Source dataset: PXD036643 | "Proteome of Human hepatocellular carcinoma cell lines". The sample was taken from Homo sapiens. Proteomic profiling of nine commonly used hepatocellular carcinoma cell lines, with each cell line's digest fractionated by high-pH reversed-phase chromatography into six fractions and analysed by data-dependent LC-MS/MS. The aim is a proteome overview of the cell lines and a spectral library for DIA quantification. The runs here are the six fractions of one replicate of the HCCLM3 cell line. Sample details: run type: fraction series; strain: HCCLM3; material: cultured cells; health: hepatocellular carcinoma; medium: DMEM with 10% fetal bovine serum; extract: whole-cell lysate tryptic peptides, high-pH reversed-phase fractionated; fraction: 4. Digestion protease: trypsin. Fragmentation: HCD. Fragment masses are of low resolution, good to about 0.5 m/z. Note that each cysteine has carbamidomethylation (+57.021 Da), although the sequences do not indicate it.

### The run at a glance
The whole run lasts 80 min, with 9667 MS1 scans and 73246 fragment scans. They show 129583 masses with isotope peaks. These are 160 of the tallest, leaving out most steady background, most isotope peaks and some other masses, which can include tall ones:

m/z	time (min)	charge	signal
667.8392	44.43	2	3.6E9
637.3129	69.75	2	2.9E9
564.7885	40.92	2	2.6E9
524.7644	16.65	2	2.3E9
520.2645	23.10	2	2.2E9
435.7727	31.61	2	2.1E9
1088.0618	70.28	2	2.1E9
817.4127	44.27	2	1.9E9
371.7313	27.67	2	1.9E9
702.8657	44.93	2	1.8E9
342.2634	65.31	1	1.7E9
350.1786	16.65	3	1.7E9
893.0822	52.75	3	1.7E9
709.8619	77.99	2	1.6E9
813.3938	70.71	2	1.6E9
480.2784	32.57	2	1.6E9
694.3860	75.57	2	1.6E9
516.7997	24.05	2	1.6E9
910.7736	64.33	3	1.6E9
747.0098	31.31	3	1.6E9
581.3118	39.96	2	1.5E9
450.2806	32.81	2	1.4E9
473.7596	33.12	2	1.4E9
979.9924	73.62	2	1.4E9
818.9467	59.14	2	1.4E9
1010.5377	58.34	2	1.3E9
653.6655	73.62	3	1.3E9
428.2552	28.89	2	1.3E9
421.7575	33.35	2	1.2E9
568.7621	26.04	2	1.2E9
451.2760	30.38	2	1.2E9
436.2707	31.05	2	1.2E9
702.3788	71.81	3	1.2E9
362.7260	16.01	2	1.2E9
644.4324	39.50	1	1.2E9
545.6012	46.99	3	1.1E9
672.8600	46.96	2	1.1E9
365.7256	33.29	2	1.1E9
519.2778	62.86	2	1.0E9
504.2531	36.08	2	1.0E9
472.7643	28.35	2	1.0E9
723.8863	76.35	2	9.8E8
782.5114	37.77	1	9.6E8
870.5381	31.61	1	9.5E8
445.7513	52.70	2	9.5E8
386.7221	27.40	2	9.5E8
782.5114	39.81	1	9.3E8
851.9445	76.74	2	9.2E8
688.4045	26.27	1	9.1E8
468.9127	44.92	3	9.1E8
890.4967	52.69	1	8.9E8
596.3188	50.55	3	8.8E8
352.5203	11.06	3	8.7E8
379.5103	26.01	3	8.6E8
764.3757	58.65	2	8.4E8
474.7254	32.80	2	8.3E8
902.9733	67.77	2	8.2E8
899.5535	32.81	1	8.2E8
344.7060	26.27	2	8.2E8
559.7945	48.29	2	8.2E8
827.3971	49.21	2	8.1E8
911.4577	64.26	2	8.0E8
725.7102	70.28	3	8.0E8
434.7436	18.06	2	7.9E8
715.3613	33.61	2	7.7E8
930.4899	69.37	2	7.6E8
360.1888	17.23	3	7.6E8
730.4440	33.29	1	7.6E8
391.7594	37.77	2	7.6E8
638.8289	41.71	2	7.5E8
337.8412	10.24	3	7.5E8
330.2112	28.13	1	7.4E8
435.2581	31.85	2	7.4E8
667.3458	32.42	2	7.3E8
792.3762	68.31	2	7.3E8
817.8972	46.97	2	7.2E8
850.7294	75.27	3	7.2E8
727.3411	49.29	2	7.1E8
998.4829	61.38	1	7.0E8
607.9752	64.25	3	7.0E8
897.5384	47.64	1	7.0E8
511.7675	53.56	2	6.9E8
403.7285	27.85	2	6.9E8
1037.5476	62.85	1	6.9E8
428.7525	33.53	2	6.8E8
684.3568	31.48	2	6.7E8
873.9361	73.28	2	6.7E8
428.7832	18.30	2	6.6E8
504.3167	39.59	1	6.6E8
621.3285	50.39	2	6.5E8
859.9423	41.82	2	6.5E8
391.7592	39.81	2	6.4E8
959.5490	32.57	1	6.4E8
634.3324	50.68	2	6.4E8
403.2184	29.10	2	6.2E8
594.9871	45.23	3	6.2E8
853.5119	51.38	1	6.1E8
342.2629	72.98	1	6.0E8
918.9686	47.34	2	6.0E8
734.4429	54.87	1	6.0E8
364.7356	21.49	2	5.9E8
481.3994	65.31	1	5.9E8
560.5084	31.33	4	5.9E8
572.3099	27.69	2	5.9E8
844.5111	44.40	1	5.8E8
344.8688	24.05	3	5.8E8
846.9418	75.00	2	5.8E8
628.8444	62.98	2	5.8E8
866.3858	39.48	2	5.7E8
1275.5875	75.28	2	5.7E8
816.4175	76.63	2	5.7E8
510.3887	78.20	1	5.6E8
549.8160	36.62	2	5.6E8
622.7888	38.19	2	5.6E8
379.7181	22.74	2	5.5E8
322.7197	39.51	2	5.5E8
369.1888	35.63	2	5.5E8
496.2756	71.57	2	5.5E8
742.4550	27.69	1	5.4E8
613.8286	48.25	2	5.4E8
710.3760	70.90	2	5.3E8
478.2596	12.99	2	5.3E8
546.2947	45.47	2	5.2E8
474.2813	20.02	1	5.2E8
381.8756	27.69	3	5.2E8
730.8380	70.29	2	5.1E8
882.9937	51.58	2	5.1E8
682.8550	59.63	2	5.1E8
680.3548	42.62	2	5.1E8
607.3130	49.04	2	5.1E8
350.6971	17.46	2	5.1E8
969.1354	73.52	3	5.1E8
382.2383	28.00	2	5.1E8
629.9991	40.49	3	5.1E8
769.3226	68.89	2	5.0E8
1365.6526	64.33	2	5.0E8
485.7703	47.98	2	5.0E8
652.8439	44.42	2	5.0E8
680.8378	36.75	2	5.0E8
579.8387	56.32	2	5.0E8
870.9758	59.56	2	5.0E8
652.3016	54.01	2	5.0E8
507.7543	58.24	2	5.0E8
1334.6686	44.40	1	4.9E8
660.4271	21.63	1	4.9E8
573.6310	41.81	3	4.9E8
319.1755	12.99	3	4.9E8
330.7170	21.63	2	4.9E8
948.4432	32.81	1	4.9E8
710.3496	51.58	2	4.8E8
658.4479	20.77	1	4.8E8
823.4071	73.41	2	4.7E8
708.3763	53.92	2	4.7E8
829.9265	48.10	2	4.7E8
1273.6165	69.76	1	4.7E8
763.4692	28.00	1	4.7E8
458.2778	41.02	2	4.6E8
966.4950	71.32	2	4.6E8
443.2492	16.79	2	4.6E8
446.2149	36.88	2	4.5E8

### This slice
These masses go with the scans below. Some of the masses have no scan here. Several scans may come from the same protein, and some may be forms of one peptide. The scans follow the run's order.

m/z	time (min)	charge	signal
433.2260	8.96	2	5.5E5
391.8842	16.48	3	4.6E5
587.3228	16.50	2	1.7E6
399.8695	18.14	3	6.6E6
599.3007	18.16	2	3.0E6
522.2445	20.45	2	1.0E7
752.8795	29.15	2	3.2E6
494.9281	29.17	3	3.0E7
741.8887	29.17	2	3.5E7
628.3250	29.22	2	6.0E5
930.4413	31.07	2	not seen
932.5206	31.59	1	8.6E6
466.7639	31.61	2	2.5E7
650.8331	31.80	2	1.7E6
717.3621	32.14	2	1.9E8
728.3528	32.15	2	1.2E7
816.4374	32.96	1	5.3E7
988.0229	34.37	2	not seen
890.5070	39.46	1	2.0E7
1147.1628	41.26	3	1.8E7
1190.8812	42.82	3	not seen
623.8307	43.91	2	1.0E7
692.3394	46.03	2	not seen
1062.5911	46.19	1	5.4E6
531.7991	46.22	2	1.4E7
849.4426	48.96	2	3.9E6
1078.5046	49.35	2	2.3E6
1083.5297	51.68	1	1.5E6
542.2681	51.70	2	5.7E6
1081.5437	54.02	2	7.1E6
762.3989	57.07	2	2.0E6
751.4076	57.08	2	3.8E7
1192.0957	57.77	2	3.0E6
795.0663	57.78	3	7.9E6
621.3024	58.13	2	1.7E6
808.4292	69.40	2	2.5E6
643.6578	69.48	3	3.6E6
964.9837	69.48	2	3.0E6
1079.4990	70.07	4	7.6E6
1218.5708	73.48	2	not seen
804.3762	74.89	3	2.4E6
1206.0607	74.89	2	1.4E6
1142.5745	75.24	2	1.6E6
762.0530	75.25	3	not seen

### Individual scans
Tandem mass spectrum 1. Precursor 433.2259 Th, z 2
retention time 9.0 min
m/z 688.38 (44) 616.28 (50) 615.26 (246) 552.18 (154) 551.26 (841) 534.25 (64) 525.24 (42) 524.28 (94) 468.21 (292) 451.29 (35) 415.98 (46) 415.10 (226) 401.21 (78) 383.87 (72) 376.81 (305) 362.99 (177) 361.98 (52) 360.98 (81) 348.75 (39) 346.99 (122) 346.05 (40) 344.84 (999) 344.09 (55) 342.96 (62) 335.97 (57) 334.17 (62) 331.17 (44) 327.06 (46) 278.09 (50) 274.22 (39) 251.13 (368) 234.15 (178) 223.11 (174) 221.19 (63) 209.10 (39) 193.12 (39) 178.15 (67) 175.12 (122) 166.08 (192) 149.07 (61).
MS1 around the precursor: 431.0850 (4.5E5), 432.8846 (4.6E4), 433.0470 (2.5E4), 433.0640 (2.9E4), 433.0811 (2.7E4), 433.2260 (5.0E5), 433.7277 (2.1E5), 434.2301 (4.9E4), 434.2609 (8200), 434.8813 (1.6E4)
Marked peaks: 175.12 y1 +R | 274.22 y2 +V | 468.21 y4 +GH | 615.26 y5 +M[Oxidation] | 376.81 y6 2+ +H | 251.13 b2 +LH | 451.29 y4-NH3 | 223.11 a2 | 616.28 y5 M+1
Candidate: LHM[Oxidation]GHVR (98%)

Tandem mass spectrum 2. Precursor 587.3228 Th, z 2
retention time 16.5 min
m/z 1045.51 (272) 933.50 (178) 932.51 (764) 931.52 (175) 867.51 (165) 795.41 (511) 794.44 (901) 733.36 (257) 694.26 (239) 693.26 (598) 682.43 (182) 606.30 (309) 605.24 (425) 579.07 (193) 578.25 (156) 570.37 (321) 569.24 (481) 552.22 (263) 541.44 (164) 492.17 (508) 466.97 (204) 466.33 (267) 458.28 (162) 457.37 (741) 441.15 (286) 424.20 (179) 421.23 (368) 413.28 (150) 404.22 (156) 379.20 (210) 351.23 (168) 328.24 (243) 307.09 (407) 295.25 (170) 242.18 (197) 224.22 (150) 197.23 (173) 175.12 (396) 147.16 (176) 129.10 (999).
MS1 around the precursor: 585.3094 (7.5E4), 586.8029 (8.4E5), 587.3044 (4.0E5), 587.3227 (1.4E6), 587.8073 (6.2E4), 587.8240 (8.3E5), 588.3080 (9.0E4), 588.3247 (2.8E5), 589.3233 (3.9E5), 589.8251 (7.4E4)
Marked peaks: 147.16 y1 +K | 307.09 y2 +C | 421.23 y3 +N | 492.17 y4 +A | 605.24 y5 +I | 733.36 y6 +Q | 932.51 y8 +AQ | 466.97 y8 2+ | 1045.51 y9 +L | 242.18 b2 +KL | 441.15 b4 +AQ | 569.24 b5 +Q | 682.43 b6 +I | 867.51 b8 +AN | 129.10 y1-H2O | 404.22 y3-NH3 | 224.22 b2-H2O | 295.25 b3-H2O | 424.20 b4-NH3 | 552.22 b5-NH3 | 413.28 a4 | 578.25 precursor-H2O 2+ | 933.50 y8 M+1
Candidate: KLAQQIANCK (99%)

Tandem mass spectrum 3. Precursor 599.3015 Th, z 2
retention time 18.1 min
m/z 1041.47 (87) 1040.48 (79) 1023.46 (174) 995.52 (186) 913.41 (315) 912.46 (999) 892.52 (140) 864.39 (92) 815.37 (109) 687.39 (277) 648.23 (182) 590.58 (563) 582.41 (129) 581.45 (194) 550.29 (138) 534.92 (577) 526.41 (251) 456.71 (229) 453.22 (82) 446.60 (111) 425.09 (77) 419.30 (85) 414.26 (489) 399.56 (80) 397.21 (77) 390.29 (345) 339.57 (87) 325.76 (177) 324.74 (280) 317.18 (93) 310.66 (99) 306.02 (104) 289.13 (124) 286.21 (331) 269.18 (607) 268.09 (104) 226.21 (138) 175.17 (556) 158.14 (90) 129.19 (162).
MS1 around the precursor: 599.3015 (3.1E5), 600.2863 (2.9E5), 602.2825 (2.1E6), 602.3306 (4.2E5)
Marked peaks: 175.17 y1 +R | 419.30 y3 +LM | 550.29 y4 +M | 687.39 y5 +H | 815.37 y6 +Q | 912.46 y7 +P | 456.71 y7 2+ | 534.92 y8 2+ +R | 286.21 b2 +ER | 648.23 b5 +PQH | 324.74 b5 2+ | 390.29 b6 2+ +M | 892.52 b7 +L | 1023.46 b8 +M | 158.14 y1-NH3 | 289.13 y2-NH3 | 268.09 b2-H2O | 269.18 b2-NH3 | 995.52 a8 | 590.58 precursor-H2O 2+ | 913.41 y7 M+1
Candidate: ERPQHMLMR (99%)

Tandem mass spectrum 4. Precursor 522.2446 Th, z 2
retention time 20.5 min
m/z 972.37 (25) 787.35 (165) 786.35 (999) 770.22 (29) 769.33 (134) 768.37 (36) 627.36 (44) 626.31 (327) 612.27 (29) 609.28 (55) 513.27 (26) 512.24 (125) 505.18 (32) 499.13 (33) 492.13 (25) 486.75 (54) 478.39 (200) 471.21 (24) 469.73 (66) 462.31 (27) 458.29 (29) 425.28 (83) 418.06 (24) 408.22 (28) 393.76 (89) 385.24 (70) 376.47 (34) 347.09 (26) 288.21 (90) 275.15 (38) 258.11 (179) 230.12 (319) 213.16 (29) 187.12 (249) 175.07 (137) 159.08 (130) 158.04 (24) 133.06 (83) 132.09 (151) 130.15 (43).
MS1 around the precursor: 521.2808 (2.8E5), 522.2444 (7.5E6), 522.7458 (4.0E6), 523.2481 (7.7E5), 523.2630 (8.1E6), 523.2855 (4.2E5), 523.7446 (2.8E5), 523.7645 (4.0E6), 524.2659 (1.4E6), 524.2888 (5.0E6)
Marked peaks: 175.07 y1 +R | 288.21 y2 +L | 425.28 y3 +H | 512.24 y4 +S | 626.31 y5 +N | 786.35 y6 +C | 393.76 y6 2+ | 972.37 y7 +W | 486.75 y7 2+ | 258.11 b2 +AW | 418.06 b3 +C | 158.04 y1-NH3 | 408.22 y3-NH3 | 609.28 y5-NH3 | 768.37 y6-H2O | 769.33 y6-NH3 | 230.12 a2 | 159.08 imm(W) | 627.36 y5 M+1 | 770.22 y6-NH3 M+1 | 787.35 y6 M+1
Candidate: AWCNSHLR (99%)

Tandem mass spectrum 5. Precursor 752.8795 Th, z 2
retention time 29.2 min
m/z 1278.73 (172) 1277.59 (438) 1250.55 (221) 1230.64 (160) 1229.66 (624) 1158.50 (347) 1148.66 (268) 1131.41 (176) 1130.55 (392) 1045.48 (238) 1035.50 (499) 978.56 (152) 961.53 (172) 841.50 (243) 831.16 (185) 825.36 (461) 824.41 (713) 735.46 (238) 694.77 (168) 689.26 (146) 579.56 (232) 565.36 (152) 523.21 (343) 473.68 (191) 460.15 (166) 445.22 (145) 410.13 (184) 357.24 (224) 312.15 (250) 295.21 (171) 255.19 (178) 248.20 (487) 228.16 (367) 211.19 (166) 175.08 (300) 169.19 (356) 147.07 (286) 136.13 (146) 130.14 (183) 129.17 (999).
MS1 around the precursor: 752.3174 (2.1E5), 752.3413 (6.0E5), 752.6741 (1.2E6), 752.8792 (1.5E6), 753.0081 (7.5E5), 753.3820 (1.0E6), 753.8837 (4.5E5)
Marked peaks: nothing assigned
Candidate: unknown

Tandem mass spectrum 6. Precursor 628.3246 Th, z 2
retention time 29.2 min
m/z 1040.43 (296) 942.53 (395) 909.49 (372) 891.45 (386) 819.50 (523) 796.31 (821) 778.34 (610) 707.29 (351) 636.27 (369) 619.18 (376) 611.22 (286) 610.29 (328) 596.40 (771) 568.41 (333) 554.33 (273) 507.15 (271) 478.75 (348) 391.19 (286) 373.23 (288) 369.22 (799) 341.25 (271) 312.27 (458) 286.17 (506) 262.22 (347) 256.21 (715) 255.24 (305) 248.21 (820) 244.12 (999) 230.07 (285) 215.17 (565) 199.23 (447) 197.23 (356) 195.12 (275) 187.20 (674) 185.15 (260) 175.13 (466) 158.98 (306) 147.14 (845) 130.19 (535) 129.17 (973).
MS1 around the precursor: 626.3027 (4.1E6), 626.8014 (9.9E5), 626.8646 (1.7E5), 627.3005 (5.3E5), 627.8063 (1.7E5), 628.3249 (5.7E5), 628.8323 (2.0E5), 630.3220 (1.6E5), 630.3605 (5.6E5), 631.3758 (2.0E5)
Marked peaks: 147.14 y1 +K | 248.21 y2 +T | 819.50 y8 | 478.75 y9 2+ +H | 507.15 y10 2+ +G | 796.31 b8 | 909.49 b9 +L | 129.17 y1-H2O | 636.27 b6-H2O | 707.29 b7-H2O | 778.34 b8-H2O | 891.45 b9-H2O | 215.17 a2 | 619.18 precursor-H2O 2+
Candidate: ELGHGCAALVTK (99%)

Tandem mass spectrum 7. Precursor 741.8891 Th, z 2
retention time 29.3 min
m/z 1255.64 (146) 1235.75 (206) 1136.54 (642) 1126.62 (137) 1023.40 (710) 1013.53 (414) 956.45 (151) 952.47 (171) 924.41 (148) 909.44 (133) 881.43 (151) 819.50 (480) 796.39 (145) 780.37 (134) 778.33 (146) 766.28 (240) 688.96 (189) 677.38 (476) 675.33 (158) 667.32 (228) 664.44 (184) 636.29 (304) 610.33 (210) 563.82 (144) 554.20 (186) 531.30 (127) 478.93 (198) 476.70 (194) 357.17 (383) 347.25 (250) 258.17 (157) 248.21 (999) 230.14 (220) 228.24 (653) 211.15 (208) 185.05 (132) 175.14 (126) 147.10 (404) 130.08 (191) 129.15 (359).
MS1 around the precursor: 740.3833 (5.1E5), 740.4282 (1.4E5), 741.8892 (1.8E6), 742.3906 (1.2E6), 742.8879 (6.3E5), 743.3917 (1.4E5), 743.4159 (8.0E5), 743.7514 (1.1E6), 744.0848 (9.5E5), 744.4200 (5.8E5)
Compared with scan 6, the neutral mass is about 227.13 Da heavier. The peaks in common include that scan's y1, y2, y8 and y9 2+. Moved by the same mass: scan 6's b8 to 1023.40 (b10 here), b9 to 1136.54 (b11 here).
Marked peaks: 147.10 y1 +K | 248.21 y2 +T | 347.25 y3 +V | 531.30 y5 +AL | 819.50 y8 +GCA | 956.45 y9 +H | 478.93 y9 2+ | 1013.53 y10 +G | 1126.62 y11 +L | 563.82 y11 2+ | 1255.64 y12 +E | 228.24 b2 +VQ | 357.17 b3 +E | 664.44 b6 +LGH | 881.43 b8 +GC | 952.47 b9 +A | 476.70 b9 2+ | 1023.40 b10 +A | 1136.54 b11 +L | 1235.75 b12 +V | 129.15 y1-H2O | 230.14 y2-H2O | 211.15 b2-NH3 | 636.29 a6
Candidate: VQELGHGCAALVTK (99%)

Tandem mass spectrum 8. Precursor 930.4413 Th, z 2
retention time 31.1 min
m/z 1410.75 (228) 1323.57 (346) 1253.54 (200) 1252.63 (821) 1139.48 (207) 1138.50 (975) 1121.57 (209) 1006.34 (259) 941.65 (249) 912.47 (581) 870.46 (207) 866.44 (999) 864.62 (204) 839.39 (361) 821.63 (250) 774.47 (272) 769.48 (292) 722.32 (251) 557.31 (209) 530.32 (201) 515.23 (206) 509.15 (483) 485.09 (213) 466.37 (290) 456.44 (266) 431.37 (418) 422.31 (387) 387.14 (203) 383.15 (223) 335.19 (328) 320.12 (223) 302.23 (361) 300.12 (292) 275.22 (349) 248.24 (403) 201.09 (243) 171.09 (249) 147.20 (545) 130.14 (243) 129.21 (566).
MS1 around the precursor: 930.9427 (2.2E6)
Marked peaks: 147.20 y1 +K | 248.24 y2 +T | 335.19 y3 +S | 422.31 y4 +S | 509.15 y5 +S | 722.32 y7 +NV | 320.12 b3 +MST | 839.39 b7 | 1138.50 b10 +PSD | 1252.63 b11 +N | 129.21 y1-H2O | 201.09 b2-H2O | 302.23 b3-H2O | 1006.34 b9-NH3 | 1121.57 b10-NH3 | 821.63 y15 2+ or b7-H2O | 1410.75 y13-NH3 or a13 | 1139.48 b10 M+1 | 1253.54 b11 M+1
Candidate: MSTLSYRPSDNVSSSTK (99%)

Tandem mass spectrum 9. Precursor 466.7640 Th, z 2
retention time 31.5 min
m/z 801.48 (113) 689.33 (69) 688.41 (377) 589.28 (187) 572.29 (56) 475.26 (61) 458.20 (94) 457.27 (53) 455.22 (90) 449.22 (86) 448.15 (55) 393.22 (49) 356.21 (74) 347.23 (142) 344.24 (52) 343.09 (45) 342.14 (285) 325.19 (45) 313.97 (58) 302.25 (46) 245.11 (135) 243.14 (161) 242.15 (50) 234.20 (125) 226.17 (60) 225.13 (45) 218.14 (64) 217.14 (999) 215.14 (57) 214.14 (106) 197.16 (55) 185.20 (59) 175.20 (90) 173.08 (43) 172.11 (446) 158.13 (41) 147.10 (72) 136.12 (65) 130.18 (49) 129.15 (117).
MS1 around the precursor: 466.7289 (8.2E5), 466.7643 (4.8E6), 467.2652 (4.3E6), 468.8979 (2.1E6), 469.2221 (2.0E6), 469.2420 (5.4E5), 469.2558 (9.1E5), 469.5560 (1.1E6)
Marked peaks: 147.10 y1 +K | 234.20 y2 +S | 347.23 y3 +L | 475.26 y4 +Q | 589.28 y5 +N | 688.41 y6 +V | 801.48 y7 +I | 245.11 b2 +MI | 344.24 b3 +V | 458.20 b4 +N | 129.15 y1-H2O | 457.27 y4-H2O | 572.29 y5-NH3 | 217.14 a2 | 689.33 y6 M+1
Candidate: MIVNQLSK (99%)

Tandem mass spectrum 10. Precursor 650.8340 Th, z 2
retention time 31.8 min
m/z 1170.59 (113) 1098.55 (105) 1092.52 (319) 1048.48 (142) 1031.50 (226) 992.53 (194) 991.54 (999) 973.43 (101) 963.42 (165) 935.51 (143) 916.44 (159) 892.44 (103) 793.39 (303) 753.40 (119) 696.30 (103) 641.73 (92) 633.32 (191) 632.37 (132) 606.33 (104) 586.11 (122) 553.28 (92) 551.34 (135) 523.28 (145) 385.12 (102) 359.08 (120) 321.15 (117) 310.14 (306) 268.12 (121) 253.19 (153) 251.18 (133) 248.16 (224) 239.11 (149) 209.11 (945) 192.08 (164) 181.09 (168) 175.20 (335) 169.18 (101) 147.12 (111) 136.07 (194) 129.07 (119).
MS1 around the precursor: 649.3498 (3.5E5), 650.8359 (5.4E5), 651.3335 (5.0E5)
Marked peaks: 175.20 y1 +R | 553.28 y5 | 753.40 y7 +SL | 916.44 y8 +Y | 1031.50 y9 +D | 385.12 b3 +IRD | 892.44 b8 | 963.42 b9 +A | 321.15 y2-NH3 | 1170.59 y10-NH3 | 253.19 b2-NH3 | 935.51 a9 | 1098.55 a10 | 641.73 precursor-H2O 2+ | 136.07 imm(Y)
Candidate: IRDYSLSGAYR (99%)

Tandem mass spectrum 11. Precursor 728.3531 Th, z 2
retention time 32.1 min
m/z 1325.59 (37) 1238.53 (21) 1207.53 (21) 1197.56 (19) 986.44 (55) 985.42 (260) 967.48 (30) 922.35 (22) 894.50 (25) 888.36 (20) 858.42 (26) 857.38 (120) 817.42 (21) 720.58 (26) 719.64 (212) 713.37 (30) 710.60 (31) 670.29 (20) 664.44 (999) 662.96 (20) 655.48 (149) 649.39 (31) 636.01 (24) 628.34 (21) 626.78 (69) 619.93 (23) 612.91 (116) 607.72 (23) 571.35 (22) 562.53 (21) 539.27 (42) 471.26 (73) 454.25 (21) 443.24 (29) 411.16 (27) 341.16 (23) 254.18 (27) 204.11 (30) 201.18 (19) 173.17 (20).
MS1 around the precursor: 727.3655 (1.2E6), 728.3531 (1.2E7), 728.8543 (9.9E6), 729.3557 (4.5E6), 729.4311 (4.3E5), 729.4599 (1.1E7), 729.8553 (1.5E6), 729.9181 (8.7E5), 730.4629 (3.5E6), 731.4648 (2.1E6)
Marked peaks: 204.11 y2 +GK | 539.27 y5 +PSE[Cation:Na] | 670.29 y6 +M | 817.42 y7 +F | 888.36 y8 +A | 985.42 y9 +P | 571.35 y10 2+ +R | 628.34 y11 2+ +N | 201.18 b2 +IS | 471.26 b4 +NR | 655.48 b12 2+ | 967.48 y9-H2O | 1238.53 y11-NH3 | 1325.59 y12-NH3 | 454.25 b4-NH3 | 173.17 a2 | 443.24 a4 | 719.64 precursor-H2O 2+ | 986.44 y9 M+1
Candidate: ISNRPAFMPSEGK with a sodium ion in place of a proton (+21.982 Da); the site is not settled (45%); else LSNRPAFMPSEGK with a sodium ion in place of a proton (+21.982 Da) (unlocalised) (45%)

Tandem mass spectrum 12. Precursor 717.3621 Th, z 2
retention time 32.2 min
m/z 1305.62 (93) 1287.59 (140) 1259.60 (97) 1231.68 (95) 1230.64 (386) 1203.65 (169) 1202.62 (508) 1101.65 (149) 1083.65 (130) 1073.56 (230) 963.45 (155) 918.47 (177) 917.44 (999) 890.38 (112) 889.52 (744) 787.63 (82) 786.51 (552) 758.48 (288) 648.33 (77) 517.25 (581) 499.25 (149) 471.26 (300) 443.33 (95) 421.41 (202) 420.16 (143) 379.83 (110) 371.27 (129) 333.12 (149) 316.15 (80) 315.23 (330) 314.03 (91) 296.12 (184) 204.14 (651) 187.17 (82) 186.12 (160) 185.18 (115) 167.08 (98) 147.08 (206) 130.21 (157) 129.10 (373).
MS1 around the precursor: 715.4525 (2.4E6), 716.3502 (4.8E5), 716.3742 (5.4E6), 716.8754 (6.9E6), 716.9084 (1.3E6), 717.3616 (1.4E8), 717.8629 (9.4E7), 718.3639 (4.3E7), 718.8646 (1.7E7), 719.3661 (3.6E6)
Marked peaks: 147.08 y1 +K | 204.14 y2 +G | 333.12 y3 +E | 420.16 y4 +S | 517.25 y5 +P | 648.33 y6 +M | 963.45 y9 +PAF | 315.23 b3 +LSN | 471.26 b4 +R | 786.51 b7 +PAF | 917.44 b8 +M | 1101.65 b10 +PS | 1230.64 b11 +E | 1287.59 b12 +G | 129.10 y1-H2O | 186.12 y2-H2O | 499.25 y5-H2O | 443.33 a4 | 1073.56 a10 | 1202.62 a11 | 1259.60 a12 | 787.63 b7 M+1 | 918.47 b8 M+1 | 1231.68 b11 M+1
Candidate: LSNRPAFMPSEGK (65%); else ISNRPAFMPSEGK (30%)

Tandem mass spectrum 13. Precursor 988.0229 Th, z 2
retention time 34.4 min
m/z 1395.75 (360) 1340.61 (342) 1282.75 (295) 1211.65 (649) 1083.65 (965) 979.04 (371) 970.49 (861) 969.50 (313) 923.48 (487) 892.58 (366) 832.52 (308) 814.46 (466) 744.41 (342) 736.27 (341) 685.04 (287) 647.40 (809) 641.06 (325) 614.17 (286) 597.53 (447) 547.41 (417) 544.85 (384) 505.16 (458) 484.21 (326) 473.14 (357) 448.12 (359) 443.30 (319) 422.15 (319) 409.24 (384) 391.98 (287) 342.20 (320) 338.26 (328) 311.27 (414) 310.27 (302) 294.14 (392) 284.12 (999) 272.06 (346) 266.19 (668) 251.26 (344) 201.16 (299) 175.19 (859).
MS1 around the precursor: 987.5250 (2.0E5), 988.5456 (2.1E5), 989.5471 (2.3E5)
Marked peaks: 175.19 y1 +R | 547.41 y5 | 1083.65 y10 | 1211.65 y11 +Q | 1340.61 y12 +E | 294.14 b2 +HR | 409.24 b3 +D | 892.58 b7 | 544.85 b9 2+ +PV | 391.98 b3-NH3 | 1282.75 b11-H2O | 266.19 a2 | 979.04 precursor-H2O 2+
Candidate: HRDIIEQPVLVQGNSNR (99%)

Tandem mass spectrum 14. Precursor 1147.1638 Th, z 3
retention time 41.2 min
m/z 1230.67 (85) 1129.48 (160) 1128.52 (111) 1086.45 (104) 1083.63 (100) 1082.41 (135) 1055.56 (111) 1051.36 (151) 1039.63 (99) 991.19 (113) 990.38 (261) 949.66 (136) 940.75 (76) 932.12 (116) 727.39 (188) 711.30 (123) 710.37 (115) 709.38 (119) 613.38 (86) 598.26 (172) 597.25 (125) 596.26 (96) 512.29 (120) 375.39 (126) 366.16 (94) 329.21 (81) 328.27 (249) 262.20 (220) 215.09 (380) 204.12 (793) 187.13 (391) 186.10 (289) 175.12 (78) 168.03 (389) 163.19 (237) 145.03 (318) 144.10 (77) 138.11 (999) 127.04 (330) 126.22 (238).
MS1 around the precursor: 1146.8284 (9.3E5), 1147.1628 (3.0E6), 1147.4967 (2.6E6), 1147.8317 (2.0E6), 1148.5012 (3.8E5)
Marked peaks: 175.12 y1 +R | 145.03 y2 2+ +N | 597.25 y6 | 1055.56 b8
Candidate: M[Oxidation]SYDYHQNWGRDGGPRSSGGGYGGGPAGGHGGNR picked at isotope +2 (55%); else something else (45%)

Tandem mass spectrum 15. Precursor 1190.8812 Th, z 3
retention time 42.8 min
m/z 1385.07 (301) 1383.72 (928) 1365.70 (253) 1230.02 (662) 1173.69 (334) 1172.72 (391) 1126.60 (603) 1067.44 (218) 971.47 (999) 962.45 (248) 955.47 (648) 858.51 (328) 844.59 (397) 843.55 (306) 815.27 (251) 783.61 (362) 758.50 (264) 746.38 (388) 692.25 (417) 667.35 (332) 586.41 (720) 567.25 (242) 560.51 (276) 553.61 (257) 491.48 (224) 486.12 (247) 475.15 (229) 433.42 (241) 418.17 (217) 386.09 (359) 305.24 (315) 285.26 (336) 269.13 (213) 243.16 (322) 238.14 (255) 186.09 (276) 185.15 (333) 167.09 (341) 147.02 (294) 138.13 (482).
Marked peaks: 147.02 y1 +K | 305.24 y3 +GT | 418.17 y4 +L | 586.41 y6 +PA | 746.38 y7 +C | 971.47 y10 +PGA | 1172.72 y13 +GGS | 1383.72 y16 +PGG | 843.55 b9 | 1067.44 b11 +HS | 1365.70 y16-H2O | 962.45 b10-H2O | 1173.69 y13 M+1
Candidate: AEPSAATQSHSISSSSFGAEPSAPGGGGSPGACPALGTK (90%)

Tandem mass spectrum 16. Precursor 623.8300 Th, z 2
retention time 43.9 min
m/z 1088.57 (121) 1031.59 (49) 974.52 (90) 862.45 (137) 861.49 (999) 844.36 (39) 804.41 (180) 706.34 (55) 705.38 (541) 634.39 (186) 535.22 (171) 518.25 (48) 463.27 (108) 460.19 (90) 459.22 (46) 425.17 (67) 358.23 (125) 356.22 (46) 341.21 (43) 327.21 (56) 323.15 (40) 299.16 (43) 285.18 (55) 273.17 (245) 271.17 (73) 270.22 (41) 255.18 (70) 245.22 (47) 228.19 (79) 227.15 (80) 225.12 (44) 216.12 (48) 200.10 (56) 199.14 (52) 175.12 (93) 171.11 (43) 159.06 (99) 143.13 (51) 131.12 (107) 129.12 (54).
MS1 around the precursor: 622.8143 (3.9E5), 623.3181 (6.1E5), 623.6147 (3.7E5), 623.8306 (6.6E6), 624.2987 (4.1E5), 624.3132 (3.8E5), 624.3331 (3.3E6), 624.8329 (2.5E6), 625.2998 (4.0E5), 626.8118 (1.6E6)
Marked peaks: 175.12 y1 +R | 535.22 y4 +SCI | 634.39 y5 +V | 705.38 y6 +A | 804.41 y7 +V | 861.49 y8 +G | 974.52 y9 +I | 1031.59 y10 +G | 1088.57 y11 +G | 159.06 b2 +SA | 216.12 b3 +G | 273.17 b4 +G | 270.22 y2-H2O | 271.17 y2-NH3 | 518.25 y4-NH3 | 844.36 y8-NH3 | 255.18 b4-H2O | 425.17 b6-H2O | 131.12 a2 | 245.22 a4 | 358.23 a5 | 706.34 y6 M+1 | 862.45 y8 M+1
Candidate: SAGGIGVAVSCIR (99%)

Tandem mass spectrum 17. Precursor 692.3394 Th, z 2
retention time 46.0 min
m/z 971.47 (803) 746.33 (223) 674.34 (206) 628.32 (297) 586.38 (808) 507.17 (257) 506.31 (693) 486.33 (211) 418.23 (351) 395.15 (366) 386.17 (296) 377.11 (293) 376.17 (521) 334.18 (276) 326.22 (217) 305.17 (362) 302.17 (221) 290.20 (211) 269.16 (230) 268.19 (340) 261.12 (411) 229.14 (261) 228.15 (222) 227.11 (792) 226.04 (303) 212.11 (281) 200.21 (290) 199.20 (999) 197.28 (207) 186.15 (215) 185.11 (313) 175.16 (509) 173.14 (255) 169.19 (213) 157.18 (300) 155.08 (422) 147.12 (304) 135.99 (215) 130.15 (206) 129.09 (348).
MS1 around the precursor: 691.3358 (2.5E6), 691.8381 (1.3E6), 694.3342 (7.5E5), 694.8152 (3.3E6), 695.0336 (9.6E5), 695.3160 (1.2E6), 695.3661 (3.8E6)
Compared with scan 15, this peptide measures about 2186.96 Da lighter. Recurring here: scan 15's y1, y3, y4, y6, y7 and y10.
Marked peaks: 147.12 y1 +K | 305.17 y3 +GT | 418.23 y4 +L | 586.38 y6 +PA | 746.33 y7 +C | 971.47 y10 +PGA | 486.33 y10 2+ | 155.08 b2 +PG | 212.11 b3 +G | 269.16 b4 +G | 326.22 b5 +G | 129.09 y1-H2O | 395.15 b6-H2O
Candidate: PGGGGSPGACPALGTK (99%)

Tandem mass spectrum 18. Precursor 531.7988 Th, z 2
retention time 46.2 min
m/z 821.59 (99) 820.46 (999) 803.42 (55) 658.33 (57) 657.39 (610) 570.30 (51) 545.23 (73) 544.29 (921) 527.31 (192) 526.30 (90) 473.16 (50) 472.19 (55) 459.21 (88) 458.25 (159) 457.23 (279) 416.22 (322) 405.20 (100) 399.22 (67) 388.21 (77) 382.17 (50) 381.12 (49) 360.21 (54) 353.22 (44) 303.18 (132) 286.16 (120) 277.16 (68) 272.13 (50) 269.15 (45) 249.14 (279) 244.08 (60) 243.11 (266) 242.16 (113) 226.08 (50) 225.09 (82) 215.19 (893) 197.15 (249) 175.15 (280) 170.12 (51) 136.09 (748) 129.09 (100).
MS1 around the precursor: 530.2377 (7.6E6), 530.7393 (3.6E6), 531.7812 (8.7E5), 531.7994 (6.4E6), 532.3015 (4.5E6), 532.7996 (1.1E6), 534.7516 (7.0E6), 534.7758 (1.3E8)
Marked peaks: 175.15 y1 +R | 303.18 y2 +Q | 416.22 y3 +L | 544.29 y4 +Q | 657.39 y5 +I | 820.46 y6 +Y | 243.11 b2 +EI | 286.16 y2-NH3 | 399.22 y3-NH3 | 526.30 y4-H2O | 527.31 y4-NH3 | 803.42 y6-NH3 | 225.09 b2-H2O | 388.21 b3-H2O | 215.19 a2 | 136.09 imm(Y) | 545.23 y4 M+1 | 658.33 y5 M+1 | 821.59 y6 M+1
Candidate: EIYIQLQR (99%)

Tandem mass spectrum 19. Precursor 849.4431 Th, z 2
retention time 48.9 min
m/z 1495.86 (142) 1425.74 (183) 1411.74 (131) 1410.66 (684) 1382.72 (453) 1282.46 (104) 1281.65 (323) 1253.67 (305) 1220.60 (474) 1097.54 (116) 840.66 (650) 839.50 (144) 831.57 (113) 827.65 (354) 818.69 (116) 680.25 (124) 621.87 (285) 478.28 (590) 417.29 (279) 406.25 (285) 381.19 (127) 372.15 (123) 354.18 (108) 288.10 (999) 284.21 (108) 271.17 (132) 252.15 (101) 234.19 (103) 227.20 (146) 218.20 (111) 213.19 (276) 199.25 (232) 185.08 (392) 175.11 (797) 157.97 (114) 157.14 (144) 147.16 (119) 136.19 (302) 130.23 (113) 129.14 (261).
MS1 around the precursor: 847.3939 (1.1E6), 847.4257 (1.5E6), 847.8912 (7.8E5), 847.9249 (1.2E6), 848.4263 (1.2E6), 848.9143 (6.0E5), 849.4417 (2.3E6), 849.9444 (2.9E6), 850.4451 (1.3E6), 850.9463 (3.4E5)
Marked peaks: 175.11 y1 +R | 288.10 y2 +L | 417.29 y3 +E | 831.57 y7 | 1220.60 y10 +KNF | 213.19 b2 +VL | 284.21 b3 +A | 478.28 b5 +GD[Cation:Na] | 1281.65 b12 | 1410.66 b13 +E | 157.14 y1-H2O | 271.17 y2-NH3 | 185.08 a2 | 1253.67 a12 | 1382.72 a13 | 840.66 precursor-H2O 2+ | 1282.46 b12 M+1 | 1411.74 b13 M+1
Candidate: VLAGDKNFITAEELR, carrying a sodium ion in place of a proton (+21.982 Da) at an undetermined site (90%)

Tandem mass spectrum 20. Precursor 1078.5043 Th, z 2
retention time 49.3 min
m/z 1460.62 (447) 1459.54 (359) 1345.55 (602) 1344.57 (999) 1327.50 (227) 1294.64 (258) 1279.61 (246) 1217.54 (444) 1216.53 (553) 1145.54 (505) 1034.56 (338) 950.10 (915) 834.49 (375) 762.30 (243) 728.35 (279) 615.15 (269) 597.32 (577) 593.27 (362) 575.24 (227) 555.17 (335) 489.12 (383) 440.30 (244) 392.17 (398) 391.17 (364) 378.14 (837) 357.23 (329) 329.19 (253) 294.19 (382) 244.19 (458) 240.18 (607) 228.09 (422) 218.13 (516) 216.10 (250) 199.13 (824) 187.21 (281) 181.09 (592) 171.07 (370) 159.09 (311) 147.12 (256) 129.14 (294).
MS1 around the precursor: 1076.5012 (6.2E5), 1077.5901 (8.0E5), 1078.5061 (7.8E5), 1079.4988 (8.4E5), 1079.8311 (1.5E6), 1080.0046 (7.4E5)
Marked peaks: nothing assigned
Candidate: unknown

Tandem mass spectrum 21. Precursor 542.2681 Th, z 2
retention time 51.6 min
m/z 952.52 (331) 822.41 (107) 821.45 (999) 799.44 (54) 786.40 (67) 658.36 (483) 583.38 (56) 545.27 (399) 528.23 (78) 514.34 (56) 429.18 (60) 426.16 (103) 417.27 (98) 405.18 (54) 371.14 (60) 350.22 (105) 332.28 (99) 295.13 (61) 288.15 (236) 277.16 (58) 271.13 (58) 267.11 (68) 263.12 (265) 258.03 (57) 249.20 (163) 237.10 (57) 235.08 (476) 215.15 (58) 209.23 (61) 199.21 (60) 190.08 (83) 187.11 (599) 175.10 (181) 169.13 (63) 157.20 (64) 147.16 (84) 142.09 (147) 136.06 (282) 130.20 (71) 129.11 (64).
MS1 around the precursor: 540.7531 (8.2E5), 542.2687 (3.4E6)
Marked peaks: 175.10 y1 +R | 288.15 y2 +L | 417.27 y3 +E | 545.27 y4 +Q | 658.36 y5 +I | 821.45 y6 +Y | 952.52 y7 +M | 263.12 b2 +MM | 426.16 b3 +Y | 157.20 y1-H2O | 271.13 y2-NH3 | 528.23 y4-NH3 | 235.08 a2 | 136.06 imm(Y) | 822.41 y6 M+1
Candidate: MMYIQELR (99%)

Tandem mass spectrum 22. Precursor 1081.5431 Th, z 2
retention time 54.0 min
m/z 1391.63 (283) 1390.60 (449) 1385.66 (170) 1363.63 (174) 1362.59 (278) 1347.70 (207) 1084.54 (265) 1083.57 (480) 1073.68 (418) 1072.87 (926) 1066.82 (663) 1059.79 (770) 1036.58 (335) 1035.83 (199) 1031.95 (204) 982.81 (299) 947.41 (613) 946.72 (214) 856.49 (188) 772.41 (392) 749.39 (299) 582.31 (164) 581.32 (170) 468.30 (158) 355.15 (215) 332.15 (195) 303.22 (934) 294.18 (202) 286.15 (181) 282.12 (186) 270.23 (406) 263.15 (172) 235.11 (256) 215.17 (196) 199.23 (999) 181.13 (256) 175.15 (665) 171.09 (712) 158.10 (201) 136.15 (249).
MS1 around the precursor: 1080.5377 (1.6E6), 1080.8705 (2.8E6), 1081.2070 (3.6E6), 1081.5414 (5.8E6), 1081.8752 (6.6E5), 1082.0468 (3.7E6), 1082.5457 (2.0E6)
Marked peaks: 175.15 y1 +R | 303.22 y3 +AG | 772.41 y7 | 947.41 y17 2+ | 982.81 y18 2+ +A | 1031.95 y19 2+ +V | 199.23 b2 +VV | 270.23 b3 +A | 468.30 b5 +PT | 581.32 b6 +I | 1390.60 b13 | 158.10 y1-NH3 | 215.17 y2-NH3 | 286.15 y3-NH3 | 181.13 b2-H2O | 171.09 a2 | 1072.87 precursor-H2O 2+ | 1391.63 b13 M+1
Candidate: VVAPTISSPVCQEQLVEAGR and a sodium ion in place of a proton (+21.982 Da), position not fixed by the fragments (40%); else something else (60%)

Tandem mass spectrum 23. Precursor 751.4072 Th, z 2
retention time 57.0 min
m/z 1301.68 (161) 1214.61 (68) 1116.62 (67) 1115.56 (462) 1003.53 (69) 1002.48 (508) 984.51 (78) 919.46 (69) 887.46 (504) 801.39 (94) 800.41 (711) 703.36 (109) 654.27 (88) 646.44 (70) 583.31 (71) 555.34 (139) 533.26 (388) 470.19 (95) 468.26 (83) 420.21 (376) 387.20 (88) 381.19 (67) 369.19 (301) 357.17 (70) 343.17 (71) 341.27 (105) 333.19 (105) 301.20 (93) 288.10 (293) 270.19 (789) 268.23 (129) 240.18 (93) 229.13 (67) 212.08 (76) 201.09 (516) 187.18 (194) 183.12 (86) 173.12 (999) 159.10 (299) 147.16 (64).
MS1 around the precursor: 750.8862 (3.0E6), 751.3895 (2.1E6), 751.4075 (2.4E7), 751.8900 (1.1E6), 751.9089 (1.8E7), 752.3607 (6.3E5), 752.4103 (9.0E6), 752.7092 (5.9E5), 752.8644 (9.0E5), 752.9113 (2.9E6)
Marked peaks: 147.16 y1 +K | 333.19 y3 +GE | 420.21 y4 +S | 533.26 y5 +L | 646.44 y6 +I | 703.36 y7 +G | 800.41 y8 +P | 887.46 y9 +S | 1002.48 y10 +D | 1115.56 y11 +I | 1214.61 y12 +V | 1301.68 y13 +S | 201.09 b2 +SI | 288.10 b3 +S | 387.20 b4 +V | 343.17 y7-H2O 2+ | 984.51 y10-H2O | 183.12 b2-H2O | 270.19 b3-H2O | 369.19 b4-H2O | 173.12 a2 | 801.39 y8 M+1 | 1003.53 y10 M+1 | 1116.62 y11 M+1
Candidate: SISVIDSPGILSGEK (99%)

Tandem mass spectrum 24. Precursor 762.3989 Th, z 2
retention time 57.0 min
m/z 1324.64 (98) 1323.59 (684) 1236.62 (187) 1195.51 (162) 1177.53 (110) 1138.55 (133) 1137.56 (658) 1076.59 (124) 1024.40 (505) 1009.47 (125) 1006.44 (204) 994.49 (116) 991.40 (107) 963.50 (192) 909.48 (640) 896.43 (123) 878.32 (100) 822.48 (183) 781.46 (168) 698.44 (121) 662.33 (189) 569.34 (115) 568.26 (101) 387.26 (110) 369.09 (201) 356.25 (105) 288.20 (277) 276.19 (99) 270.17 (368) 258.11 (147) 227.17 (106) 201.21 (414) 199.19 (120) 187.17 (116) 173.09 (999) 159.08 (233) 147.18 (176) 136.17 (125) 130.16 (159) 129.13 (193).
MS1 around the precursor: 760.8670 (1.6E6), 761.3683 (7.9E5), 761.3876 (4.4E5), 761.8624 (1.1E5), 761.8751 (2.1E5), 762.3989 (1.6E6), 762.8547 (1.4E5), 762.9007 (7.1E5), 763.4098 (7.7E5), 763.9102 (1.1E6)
Marked peaks: nothing assigned
Candidate: no peptide assigned

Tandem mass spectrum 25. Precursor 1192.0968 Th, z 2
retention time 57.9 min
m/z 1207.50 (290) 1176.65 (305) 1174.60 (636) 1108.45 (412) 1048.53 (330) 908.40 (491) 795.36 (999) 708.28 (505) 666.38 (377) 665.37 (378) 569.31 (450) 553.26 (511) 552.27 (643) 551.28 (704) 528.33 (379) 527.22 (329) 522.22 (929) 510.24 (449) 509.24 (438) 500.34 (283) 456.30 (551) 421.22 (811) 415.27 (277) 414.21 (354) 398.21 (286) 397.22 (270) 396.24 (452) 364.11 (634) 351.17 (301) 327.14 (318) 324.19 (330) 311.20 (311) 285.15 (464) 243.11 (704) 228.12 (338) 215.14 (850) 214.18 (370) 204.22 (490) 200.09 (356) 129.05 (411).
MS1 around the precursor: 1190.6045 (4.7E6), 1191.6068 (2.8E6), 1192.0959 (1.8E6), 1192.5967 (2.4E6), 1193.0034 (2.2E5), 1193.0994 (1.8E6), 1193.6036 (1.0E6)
Marked peaks: 204.22 y2 +GK | 364.11 y3 +C | 421.22 y4 +G | 522.22 y5 +T | 708.28 y7 +GE | 795.36 y8 +S | 908.40 y9 +I | 1108.45 y11 +TV | 1207.50 y12 +V | 243.11 b2 +EL | 456.30 b4 +VN | 569.31 b5 +L | 1048.53 b9 | 1176.65 b10 +Q | 129.05 y1-H2O | 324.19 b3-H2O | 551.28 b5-H2O | 665.37 b6-NH3 | 215.14 a2
Candidate: ELVNLIDNHQVTVISGETGCGK (99%)

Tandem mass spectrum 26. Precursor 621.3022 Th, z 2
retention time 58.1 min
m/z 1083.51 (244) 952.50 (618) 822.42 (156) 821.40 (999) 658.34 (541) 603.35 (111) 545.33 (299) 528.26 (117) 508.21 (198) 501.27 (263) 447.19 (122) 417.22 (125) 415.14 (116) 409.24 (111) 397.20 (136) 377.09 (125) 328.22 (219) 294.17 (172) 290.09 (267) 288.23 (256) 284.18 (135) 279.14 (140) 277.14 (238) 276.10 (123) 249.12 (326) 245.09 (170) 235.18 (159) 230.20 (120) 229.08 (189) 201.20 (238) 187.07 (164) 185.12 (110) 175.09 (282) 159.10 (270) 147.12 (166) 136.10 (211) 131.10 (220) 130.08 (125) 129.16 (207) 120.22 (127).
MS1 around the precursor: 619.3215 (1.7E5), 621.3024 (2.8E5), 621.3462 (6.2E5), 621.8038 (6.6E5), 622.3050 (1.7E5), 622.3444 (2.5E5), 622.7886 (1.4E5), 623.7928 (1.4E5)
Against scan 21, the neutral mass is about 158.07 Da heavier. Recurring here: scan 21's y1, y2, y3, y4, y5, y6 and y7.
Marked peaks: 175.09 y1 +R | 288.23 y2 +L | 417.22 y3 +E | 545.33 y4 +Q | 658.34 y5 +I | 821.40 y6 +Y | 952.50 y7 +M | 1083.51 y8 +M | 159.10 b2 +SA | 290.09 b3 +M | 528.26 y4-NH3 | 131.10 a2 | 136.10 imm(Y) | 822.42 y6 M+1
Candidate: SAMMYIQELR (99%)

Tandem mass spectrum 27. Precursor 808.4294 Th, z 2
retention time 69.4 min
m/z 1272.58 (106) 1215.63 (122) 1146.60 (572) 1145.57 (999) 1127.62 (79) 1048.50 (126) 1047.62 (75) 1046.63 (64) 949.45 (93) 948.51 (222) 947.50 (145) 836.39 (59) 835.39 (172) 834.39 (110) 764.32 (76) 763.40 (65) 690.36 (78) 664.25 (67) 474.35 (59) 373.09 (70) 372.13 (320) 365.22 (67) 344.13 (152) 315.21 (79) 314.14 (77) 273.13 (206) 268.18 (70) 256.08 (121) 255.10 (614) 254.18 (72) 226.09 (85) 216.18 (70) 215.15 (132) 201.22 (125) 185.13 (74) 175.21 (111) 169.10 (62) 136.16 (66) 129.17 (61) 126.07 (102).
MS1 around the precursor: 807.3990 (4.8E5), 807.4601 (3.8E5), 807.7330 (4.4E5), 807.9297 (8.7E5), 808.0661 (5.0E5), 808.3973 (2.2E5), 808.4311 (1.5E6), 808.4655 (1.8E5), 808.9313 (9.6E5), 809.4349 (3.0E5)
Marked peaks: 175.21 y1 +R | 474.35 y4 +VSL | 690.36 y6 +SE | 1048.50 y10 | 1145.57 y11 +P | 273.13 b2 +[Acetyl]-TE | 372.13 b3 +V | 1127.62 y11-H2O | 255.10 b2-H2O | 344.13 a3 | 373.09 b3 M+1 | 1146.60 y11 M+1
Candidate: [Acetyl]-TEVVPSSALSEVSLR (99%)

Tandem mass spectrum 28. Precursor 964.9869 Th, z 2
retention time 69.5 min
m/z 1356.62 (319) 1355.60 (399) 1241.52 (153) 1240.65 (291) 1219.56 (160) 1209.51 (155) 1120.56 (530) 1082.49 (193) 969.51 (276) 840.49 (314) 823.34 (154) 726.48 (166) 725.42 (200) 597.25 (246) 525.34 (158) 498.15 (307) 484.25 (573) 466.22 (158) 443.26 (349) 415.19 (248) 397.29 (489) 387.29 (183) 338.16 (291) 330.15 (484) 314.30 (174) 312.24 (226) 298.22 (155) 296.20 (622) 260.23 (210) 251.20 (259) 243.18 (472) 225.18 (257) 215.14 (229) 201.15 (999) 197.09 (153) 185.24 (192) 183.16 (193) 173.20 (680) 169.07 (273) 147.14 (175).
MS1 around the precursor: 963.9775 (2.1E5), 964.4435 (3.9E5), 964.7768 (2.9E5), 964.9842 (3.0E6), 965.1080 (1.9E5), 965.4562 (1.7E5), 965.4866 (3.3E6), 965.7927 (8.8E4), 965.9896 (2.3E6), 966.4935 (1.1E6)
Marked peaks: 147.14 y1 +K | 260.23 y2 +L | 397.29 y3 +H | 484.25 y4 +S | 597.25 y5 +L | 725.42 y6 +Q | 840.49 y7 +D | 969.51 y8 +E | 1082.49 y9 +L | 1240.65 y11 +GT | 1355.60 y12 +N[Deamidated] | 201.15 b2 +IS | 314.30 b3 +I | 443.26 b4 +E | 243.18 y2-NH3 | 466.22 y4-H2O | 823.34 y7-NH3 | 183.16 b2-H2O | 296.20 b3-H2O | 173.20 a2 | 415.19 a4 | 1241.52 y11 M+1 | 1356.62 y12 M+1
Candidate: ISIEMN[Deamidated]GTLEDQLSHLK (98%)

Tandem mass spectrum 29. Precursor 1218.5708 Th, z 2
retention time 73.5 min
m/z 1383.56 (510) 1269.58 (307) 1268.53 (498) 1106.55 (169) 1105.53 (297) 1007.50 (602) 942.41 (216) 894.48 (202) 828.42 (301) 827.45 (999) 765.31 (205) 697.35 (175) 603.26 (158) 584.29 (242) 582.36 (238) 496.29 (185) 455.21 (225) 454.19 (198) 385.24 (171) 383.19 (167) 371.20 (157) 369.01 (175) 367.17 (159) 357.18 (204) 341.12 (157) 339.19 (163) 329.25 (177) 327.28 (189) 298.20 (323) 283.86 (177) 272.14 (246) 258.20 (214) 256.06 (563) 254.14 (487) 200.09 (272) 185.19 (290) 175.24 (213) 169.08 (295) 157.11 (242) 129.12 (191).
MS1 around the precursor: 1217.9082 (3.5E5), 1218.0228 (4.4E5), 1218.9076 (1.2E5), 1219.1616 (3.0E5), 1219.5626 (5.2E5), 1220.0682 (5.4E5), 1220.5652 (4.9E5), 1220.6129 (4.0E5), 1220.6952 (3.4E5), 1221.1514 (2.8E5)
Marked peaks: 175.24 y1 +R | 603.26 y5 | 827.45 y7 +SH | 942.41 y8 +D | 1105.53 y9 +Y | 1268.53 y10 +Y | 1383.56 y11 +D | 256.06 b3 +AAI | 327.28 b4 +A | 455.21 b5 +Q | 584.29 b6 +E | 697.35 b7 +L | 157.11 y1-H2O | 258.20 y2-H2O | 828.42 y7 M+1 | 1106.55 y9 M+1 | 1269.58 y10 M+1
Candidate: AAIAQELNELDYYDSHNVNTR (99%)

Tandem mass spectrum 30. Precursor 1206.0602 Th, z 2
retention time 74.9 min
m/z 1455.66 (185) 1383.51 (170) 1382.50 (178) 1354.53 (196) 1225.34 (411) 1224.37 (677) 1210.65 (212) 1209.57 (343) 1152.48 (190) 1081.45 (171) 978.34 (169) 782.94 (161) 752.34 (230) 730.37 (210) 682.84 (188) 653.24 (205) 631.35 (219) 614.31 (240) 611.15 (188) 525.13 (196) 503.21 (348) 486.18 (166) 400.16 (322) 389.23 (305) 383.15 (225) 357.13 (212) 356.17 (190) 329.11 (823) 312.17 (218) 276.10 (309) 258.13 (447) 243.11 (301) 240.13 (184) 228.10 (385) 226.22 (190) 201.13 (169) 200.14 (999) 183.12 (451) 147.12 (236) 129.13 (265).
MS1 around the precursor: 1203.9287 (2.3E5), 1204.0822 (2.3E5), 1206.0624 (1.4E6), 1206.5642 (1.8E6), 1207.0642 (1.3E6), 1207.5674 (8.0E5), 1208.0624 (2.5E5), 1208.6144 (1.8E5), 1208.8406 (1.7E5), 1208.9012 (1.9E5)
Marked peaks: 147.12 y1 +K | 276.10 y2 +E | 389.23 y3 +L | 503.21 y4 +N | 631.35 y5 +Q | 730.37 y6 +V | 1455.66 y13 | 200.14 b2 +AQ | 329.11 b3 +E | 400.16 b4 +A | 1224.37 b11 | 1382.50 b13 +SA | 129.13 y1-H2O | 258.13 y2-H2O | 486.18 y4-NH3 | 614.31 y5-NH3 | 183.12 b2-NH3 | 312.17 b3-NH3 | 383.15 b4-NH3 | 1354.53 a13 | 1225.34 b11 M+1 | 1383.51 b13 M+1
Candidate: AQEACGPLEMDSALSVVQNLEK with a sodium ion in place of a proton (+21.982 Da) (unlocalised) (90%)

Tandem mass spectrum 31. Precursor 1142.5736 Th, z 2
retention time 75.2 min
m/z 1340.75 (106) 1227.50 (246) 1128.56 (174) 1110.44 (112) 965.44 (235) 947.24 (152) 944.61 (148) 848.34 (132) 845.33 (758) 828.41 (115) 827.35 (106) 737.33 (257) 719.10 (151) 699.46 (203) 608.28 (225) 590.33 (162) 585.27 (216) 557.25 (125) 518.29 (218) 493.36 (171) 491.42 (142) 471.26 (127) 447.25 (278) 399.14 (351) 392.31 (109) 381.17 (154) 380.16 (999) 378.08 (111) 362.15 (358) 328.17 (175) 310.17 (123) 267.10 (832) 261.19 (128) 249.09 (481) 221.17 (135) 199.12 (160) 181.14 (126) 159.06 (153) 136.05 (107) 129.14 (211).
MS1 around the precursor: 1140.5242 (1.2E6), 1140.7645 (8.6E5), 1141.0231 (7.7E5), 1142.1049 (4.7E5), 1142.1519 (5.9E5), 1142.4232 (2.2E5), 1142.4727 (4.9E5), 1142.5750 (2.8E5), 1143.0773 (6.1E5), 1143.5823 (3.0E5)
Marked peaks: 261.19 y2 +NK | 447.25 y3 +W | 518.29 y4 +A | 845.33 y7 +PTE | 944.61 y8 +V | 267.10 b2 +EH | 380.16 b3 +L | 493.36 b4 +I | 608.28 b5 +D | 737.33 b6 +E | 965.44 b8 +LD | 1128.56 b9 +Y | 1227.50 b10 +V | 1340.75 b11 +L | 129.14 y1-H2O | 827.35 y7-H2O | 828.41 y7-NH3 | 249.09 b2-H2O | 362.15 b3-H2O | 590.33 b5-H2O | 1110.44 b9-H2O | 136.05 imm(Y) | 159.06 imm(W) | 381.17 b3 M+1
Candidate: EHLIDELDYVLVPTEAWNK (99%)

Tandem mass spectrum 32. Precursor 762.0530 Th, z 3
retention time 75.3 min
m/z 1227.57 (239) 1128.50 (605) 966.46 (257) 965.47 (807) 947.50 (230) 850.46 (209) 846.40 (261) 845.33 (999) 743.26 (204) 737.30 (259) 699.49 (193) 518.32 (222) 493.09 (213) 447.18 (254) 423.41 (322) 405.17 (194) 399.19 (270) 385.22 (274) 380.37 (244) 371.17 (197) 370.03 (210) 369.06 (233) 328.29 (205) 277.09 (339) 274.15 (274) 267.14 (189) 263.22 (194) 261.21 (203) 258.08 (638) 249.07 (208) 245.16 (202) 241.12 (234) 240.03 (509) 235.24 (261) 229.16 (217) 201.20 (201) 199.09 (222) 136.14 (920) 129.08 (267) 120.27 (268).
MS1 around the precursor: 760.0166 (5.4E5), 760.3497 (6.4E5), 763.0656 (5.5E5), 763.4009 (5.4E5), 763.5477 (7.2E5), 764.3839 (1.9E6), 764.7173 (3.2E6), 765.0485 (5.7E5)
Same neutral mass as scan 31, at another charge and at about the same time. Shared peaks include scan 31's b6, b8, b9, b10, y2, y3, y4 and y7.
Marked peaks: 261.21 y2 +NK | 447.18 y3 +W | 518.32 y4 +A | 845.33 y7 +PTE | 423.41 y7 2+ | 267.14 b2 +EH | 737.30 b6 | 369.06 b6 2+ | 850.46 b7 +L | 965.47 b8 +D | 1128.50 b9 +Y | 1227.57 b10 +V | 129.08 y1-H2O | 249.07 b2-H2O | 947.50 b8-H2O | 136.14 imm(Y) | 846.40 y7 M+1 | 966.46 b8 M+1
Candidate: EHLIDELDYVLVPTEAWNK (99%)

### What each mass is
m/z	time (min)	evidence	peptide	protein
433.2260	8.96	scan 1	LHM[Oxidation]GHVR	LARS2
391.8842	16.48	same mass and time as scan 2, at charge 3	KLAQQIANCK	MID1
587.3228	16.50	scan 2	KLAQQIANCK	MID1
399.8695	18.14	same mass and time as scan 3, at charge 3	ERPQHMLMR	RRM1
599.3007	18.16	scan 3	ERPQHMLMR	RRM1
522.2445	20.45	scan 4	AWCNSHLR	ACTN4 (or a close relative)
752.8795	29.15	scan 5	unassigned	-
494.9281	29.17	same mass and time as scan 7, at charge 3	VQELGHGCAALVTK	TLN1
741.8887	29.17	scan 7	VQELGHGCAALVTK	TLN1
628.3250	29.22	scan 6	ELGHGCAALVTK	TLN1
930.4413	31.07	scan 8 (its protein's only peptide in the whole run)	MSTLSYRPSDNVSSSTK	AGTR1 (rests on one peptide)
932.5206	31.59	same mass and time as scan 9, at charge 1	MIVNQLSK	JUP
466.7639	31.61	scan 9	MIVNQLSK	JUP
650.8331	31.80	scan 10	IRDYSLSGAYR	PUS7
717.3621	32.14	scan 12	LSNRPAFMPSEGK (I or L uncertain)	ACTN4 (or a close relative)
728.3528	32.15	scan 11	ISNRPAFMPSEGK + a sodium ion in place of a proton (+21.982 Da) (site open) (I or L uncertain)	ACTN4 (or a close relative)
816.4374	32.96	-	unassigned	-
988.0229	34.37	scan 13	HRDIIEQPVLVQGNSNR	MON2
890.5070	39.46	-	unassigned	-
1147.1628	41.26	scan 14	M[Oxidation]SYDYHQNWGRDGGPRSSGGGYGGGPAGGHGGNR picked at isotope +2 (uncertain)	DHX36, if the peptide is right
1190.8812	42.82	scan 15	AEPSAATQSHSISSSSFGAEPSAPGGGGSPGACPALGTK	RTN3
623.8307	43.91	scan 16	SAGGIGVAVSCIR	RRM1
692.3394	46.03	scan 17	PGGGGSPGACPALGTK	RTN3
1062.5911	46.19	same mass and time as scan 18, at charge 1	EIYIQLQR	EHD4
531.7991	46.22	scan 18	EIYIQLQR	EHD4
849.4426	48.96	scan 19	VLAGDKNFITAEELR with a sodium ion in place of a proton (+21.982 Da); the site is not settled	ACTN4
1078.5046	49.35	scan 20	unassigned	-
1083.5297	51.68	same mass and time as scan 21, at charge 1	MMYIQELR	DIAPH1
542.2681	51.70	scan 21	MMYIQELR	DIAPH1
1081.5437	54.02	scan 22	VVAPTISSPVCQEQLVEAGR, carrying a sodium ion in place of a proton (+21.982 Da) at an undetermined site (only a guess)	TLN1, if the peptide is right
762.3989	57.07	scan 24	unassigned	-
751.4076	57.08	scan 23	SISVIDSPGILSGEK	EHD4
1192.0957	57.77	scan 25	ELVNLIDNHQVTVISGETGCGK	DHX36
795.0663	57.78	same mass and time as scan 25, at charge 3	ELVNLIDNHQVTVISGETGCGK	DHX36
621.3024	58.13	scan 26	SAMMYIQELR	DIAPH1
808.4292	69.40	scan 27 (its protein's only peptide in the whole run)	[Acetyl]-TEVVPSSALSEVSLR	NAA60 (rests on one peptide)
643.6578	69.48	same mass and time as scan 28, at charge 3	ISIEMN[Deamidated]GTLEDQLSHLK	ACTN4
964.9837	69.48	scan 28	ISIEMN[Deamidated]GTLEDQLSHLK	ACTN4
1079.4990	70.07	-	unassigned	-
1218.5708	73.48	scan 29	AAIAQELNELDYYDSHNVNTR	ACTN4
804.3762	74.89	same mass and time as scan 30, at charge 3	AQEACGPLEMDSALSVVQNLEK plus a sodium ion in place of a proton (+21.982 Da), site not determined	TLN1
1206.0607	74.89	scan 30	AQEACGPLEMDSALSVVQNLEK and a sodium ion in place of a proton (+21.982 Da), position not fixed by the fragments	TLN1
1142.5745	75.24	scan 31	EHLIDELDYVLVPTEAWNK	USP4
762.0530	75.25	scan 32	EHLIDELDYVLVPTEAWNK	USP4

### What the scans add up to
- Scans 3 and 16: 2 peptides of Ribonucleoside-diphosphate reductase large subunit (RRM1, P23921). These scans cover residues 165-173 and 244-256 of its 792 residues.
- Scans 4, 11, 12, 19, 28 and 29: 6 peptides of Alpha-actinin-4 (ACTN4, O43707). These scans cover residues 58-65, 366-378, 474-494, 675-691 and 854-868 of its 911 residues. 3 of the peptides could also come from a close relative.
- Scans 6, 7 and 30: 3 peptides of Talin-1 (TLN1, Q9Y490). These scans cover residues 1041-1062 and 1920-1933 of its 2541 residues. Scan 22 may belong here too.
- Scans 15 and 17: 2 peptides of Reticulon-3 (RTN3, O95197). These scans cover residues 2-40 of its 1032 residues.
- Scans 18 and 23: 2 peptides of EH domain-containing protein 4 (EHD4, Q9H223). These scans cover residues 151-165 and 340-347 of its 541 residues.
- Scans 21 and 26: 2 peptides of Protein diaphanous homolog 1 (DIAPH1, O60610). These scans cover residues 144-153 of its 1272 residues.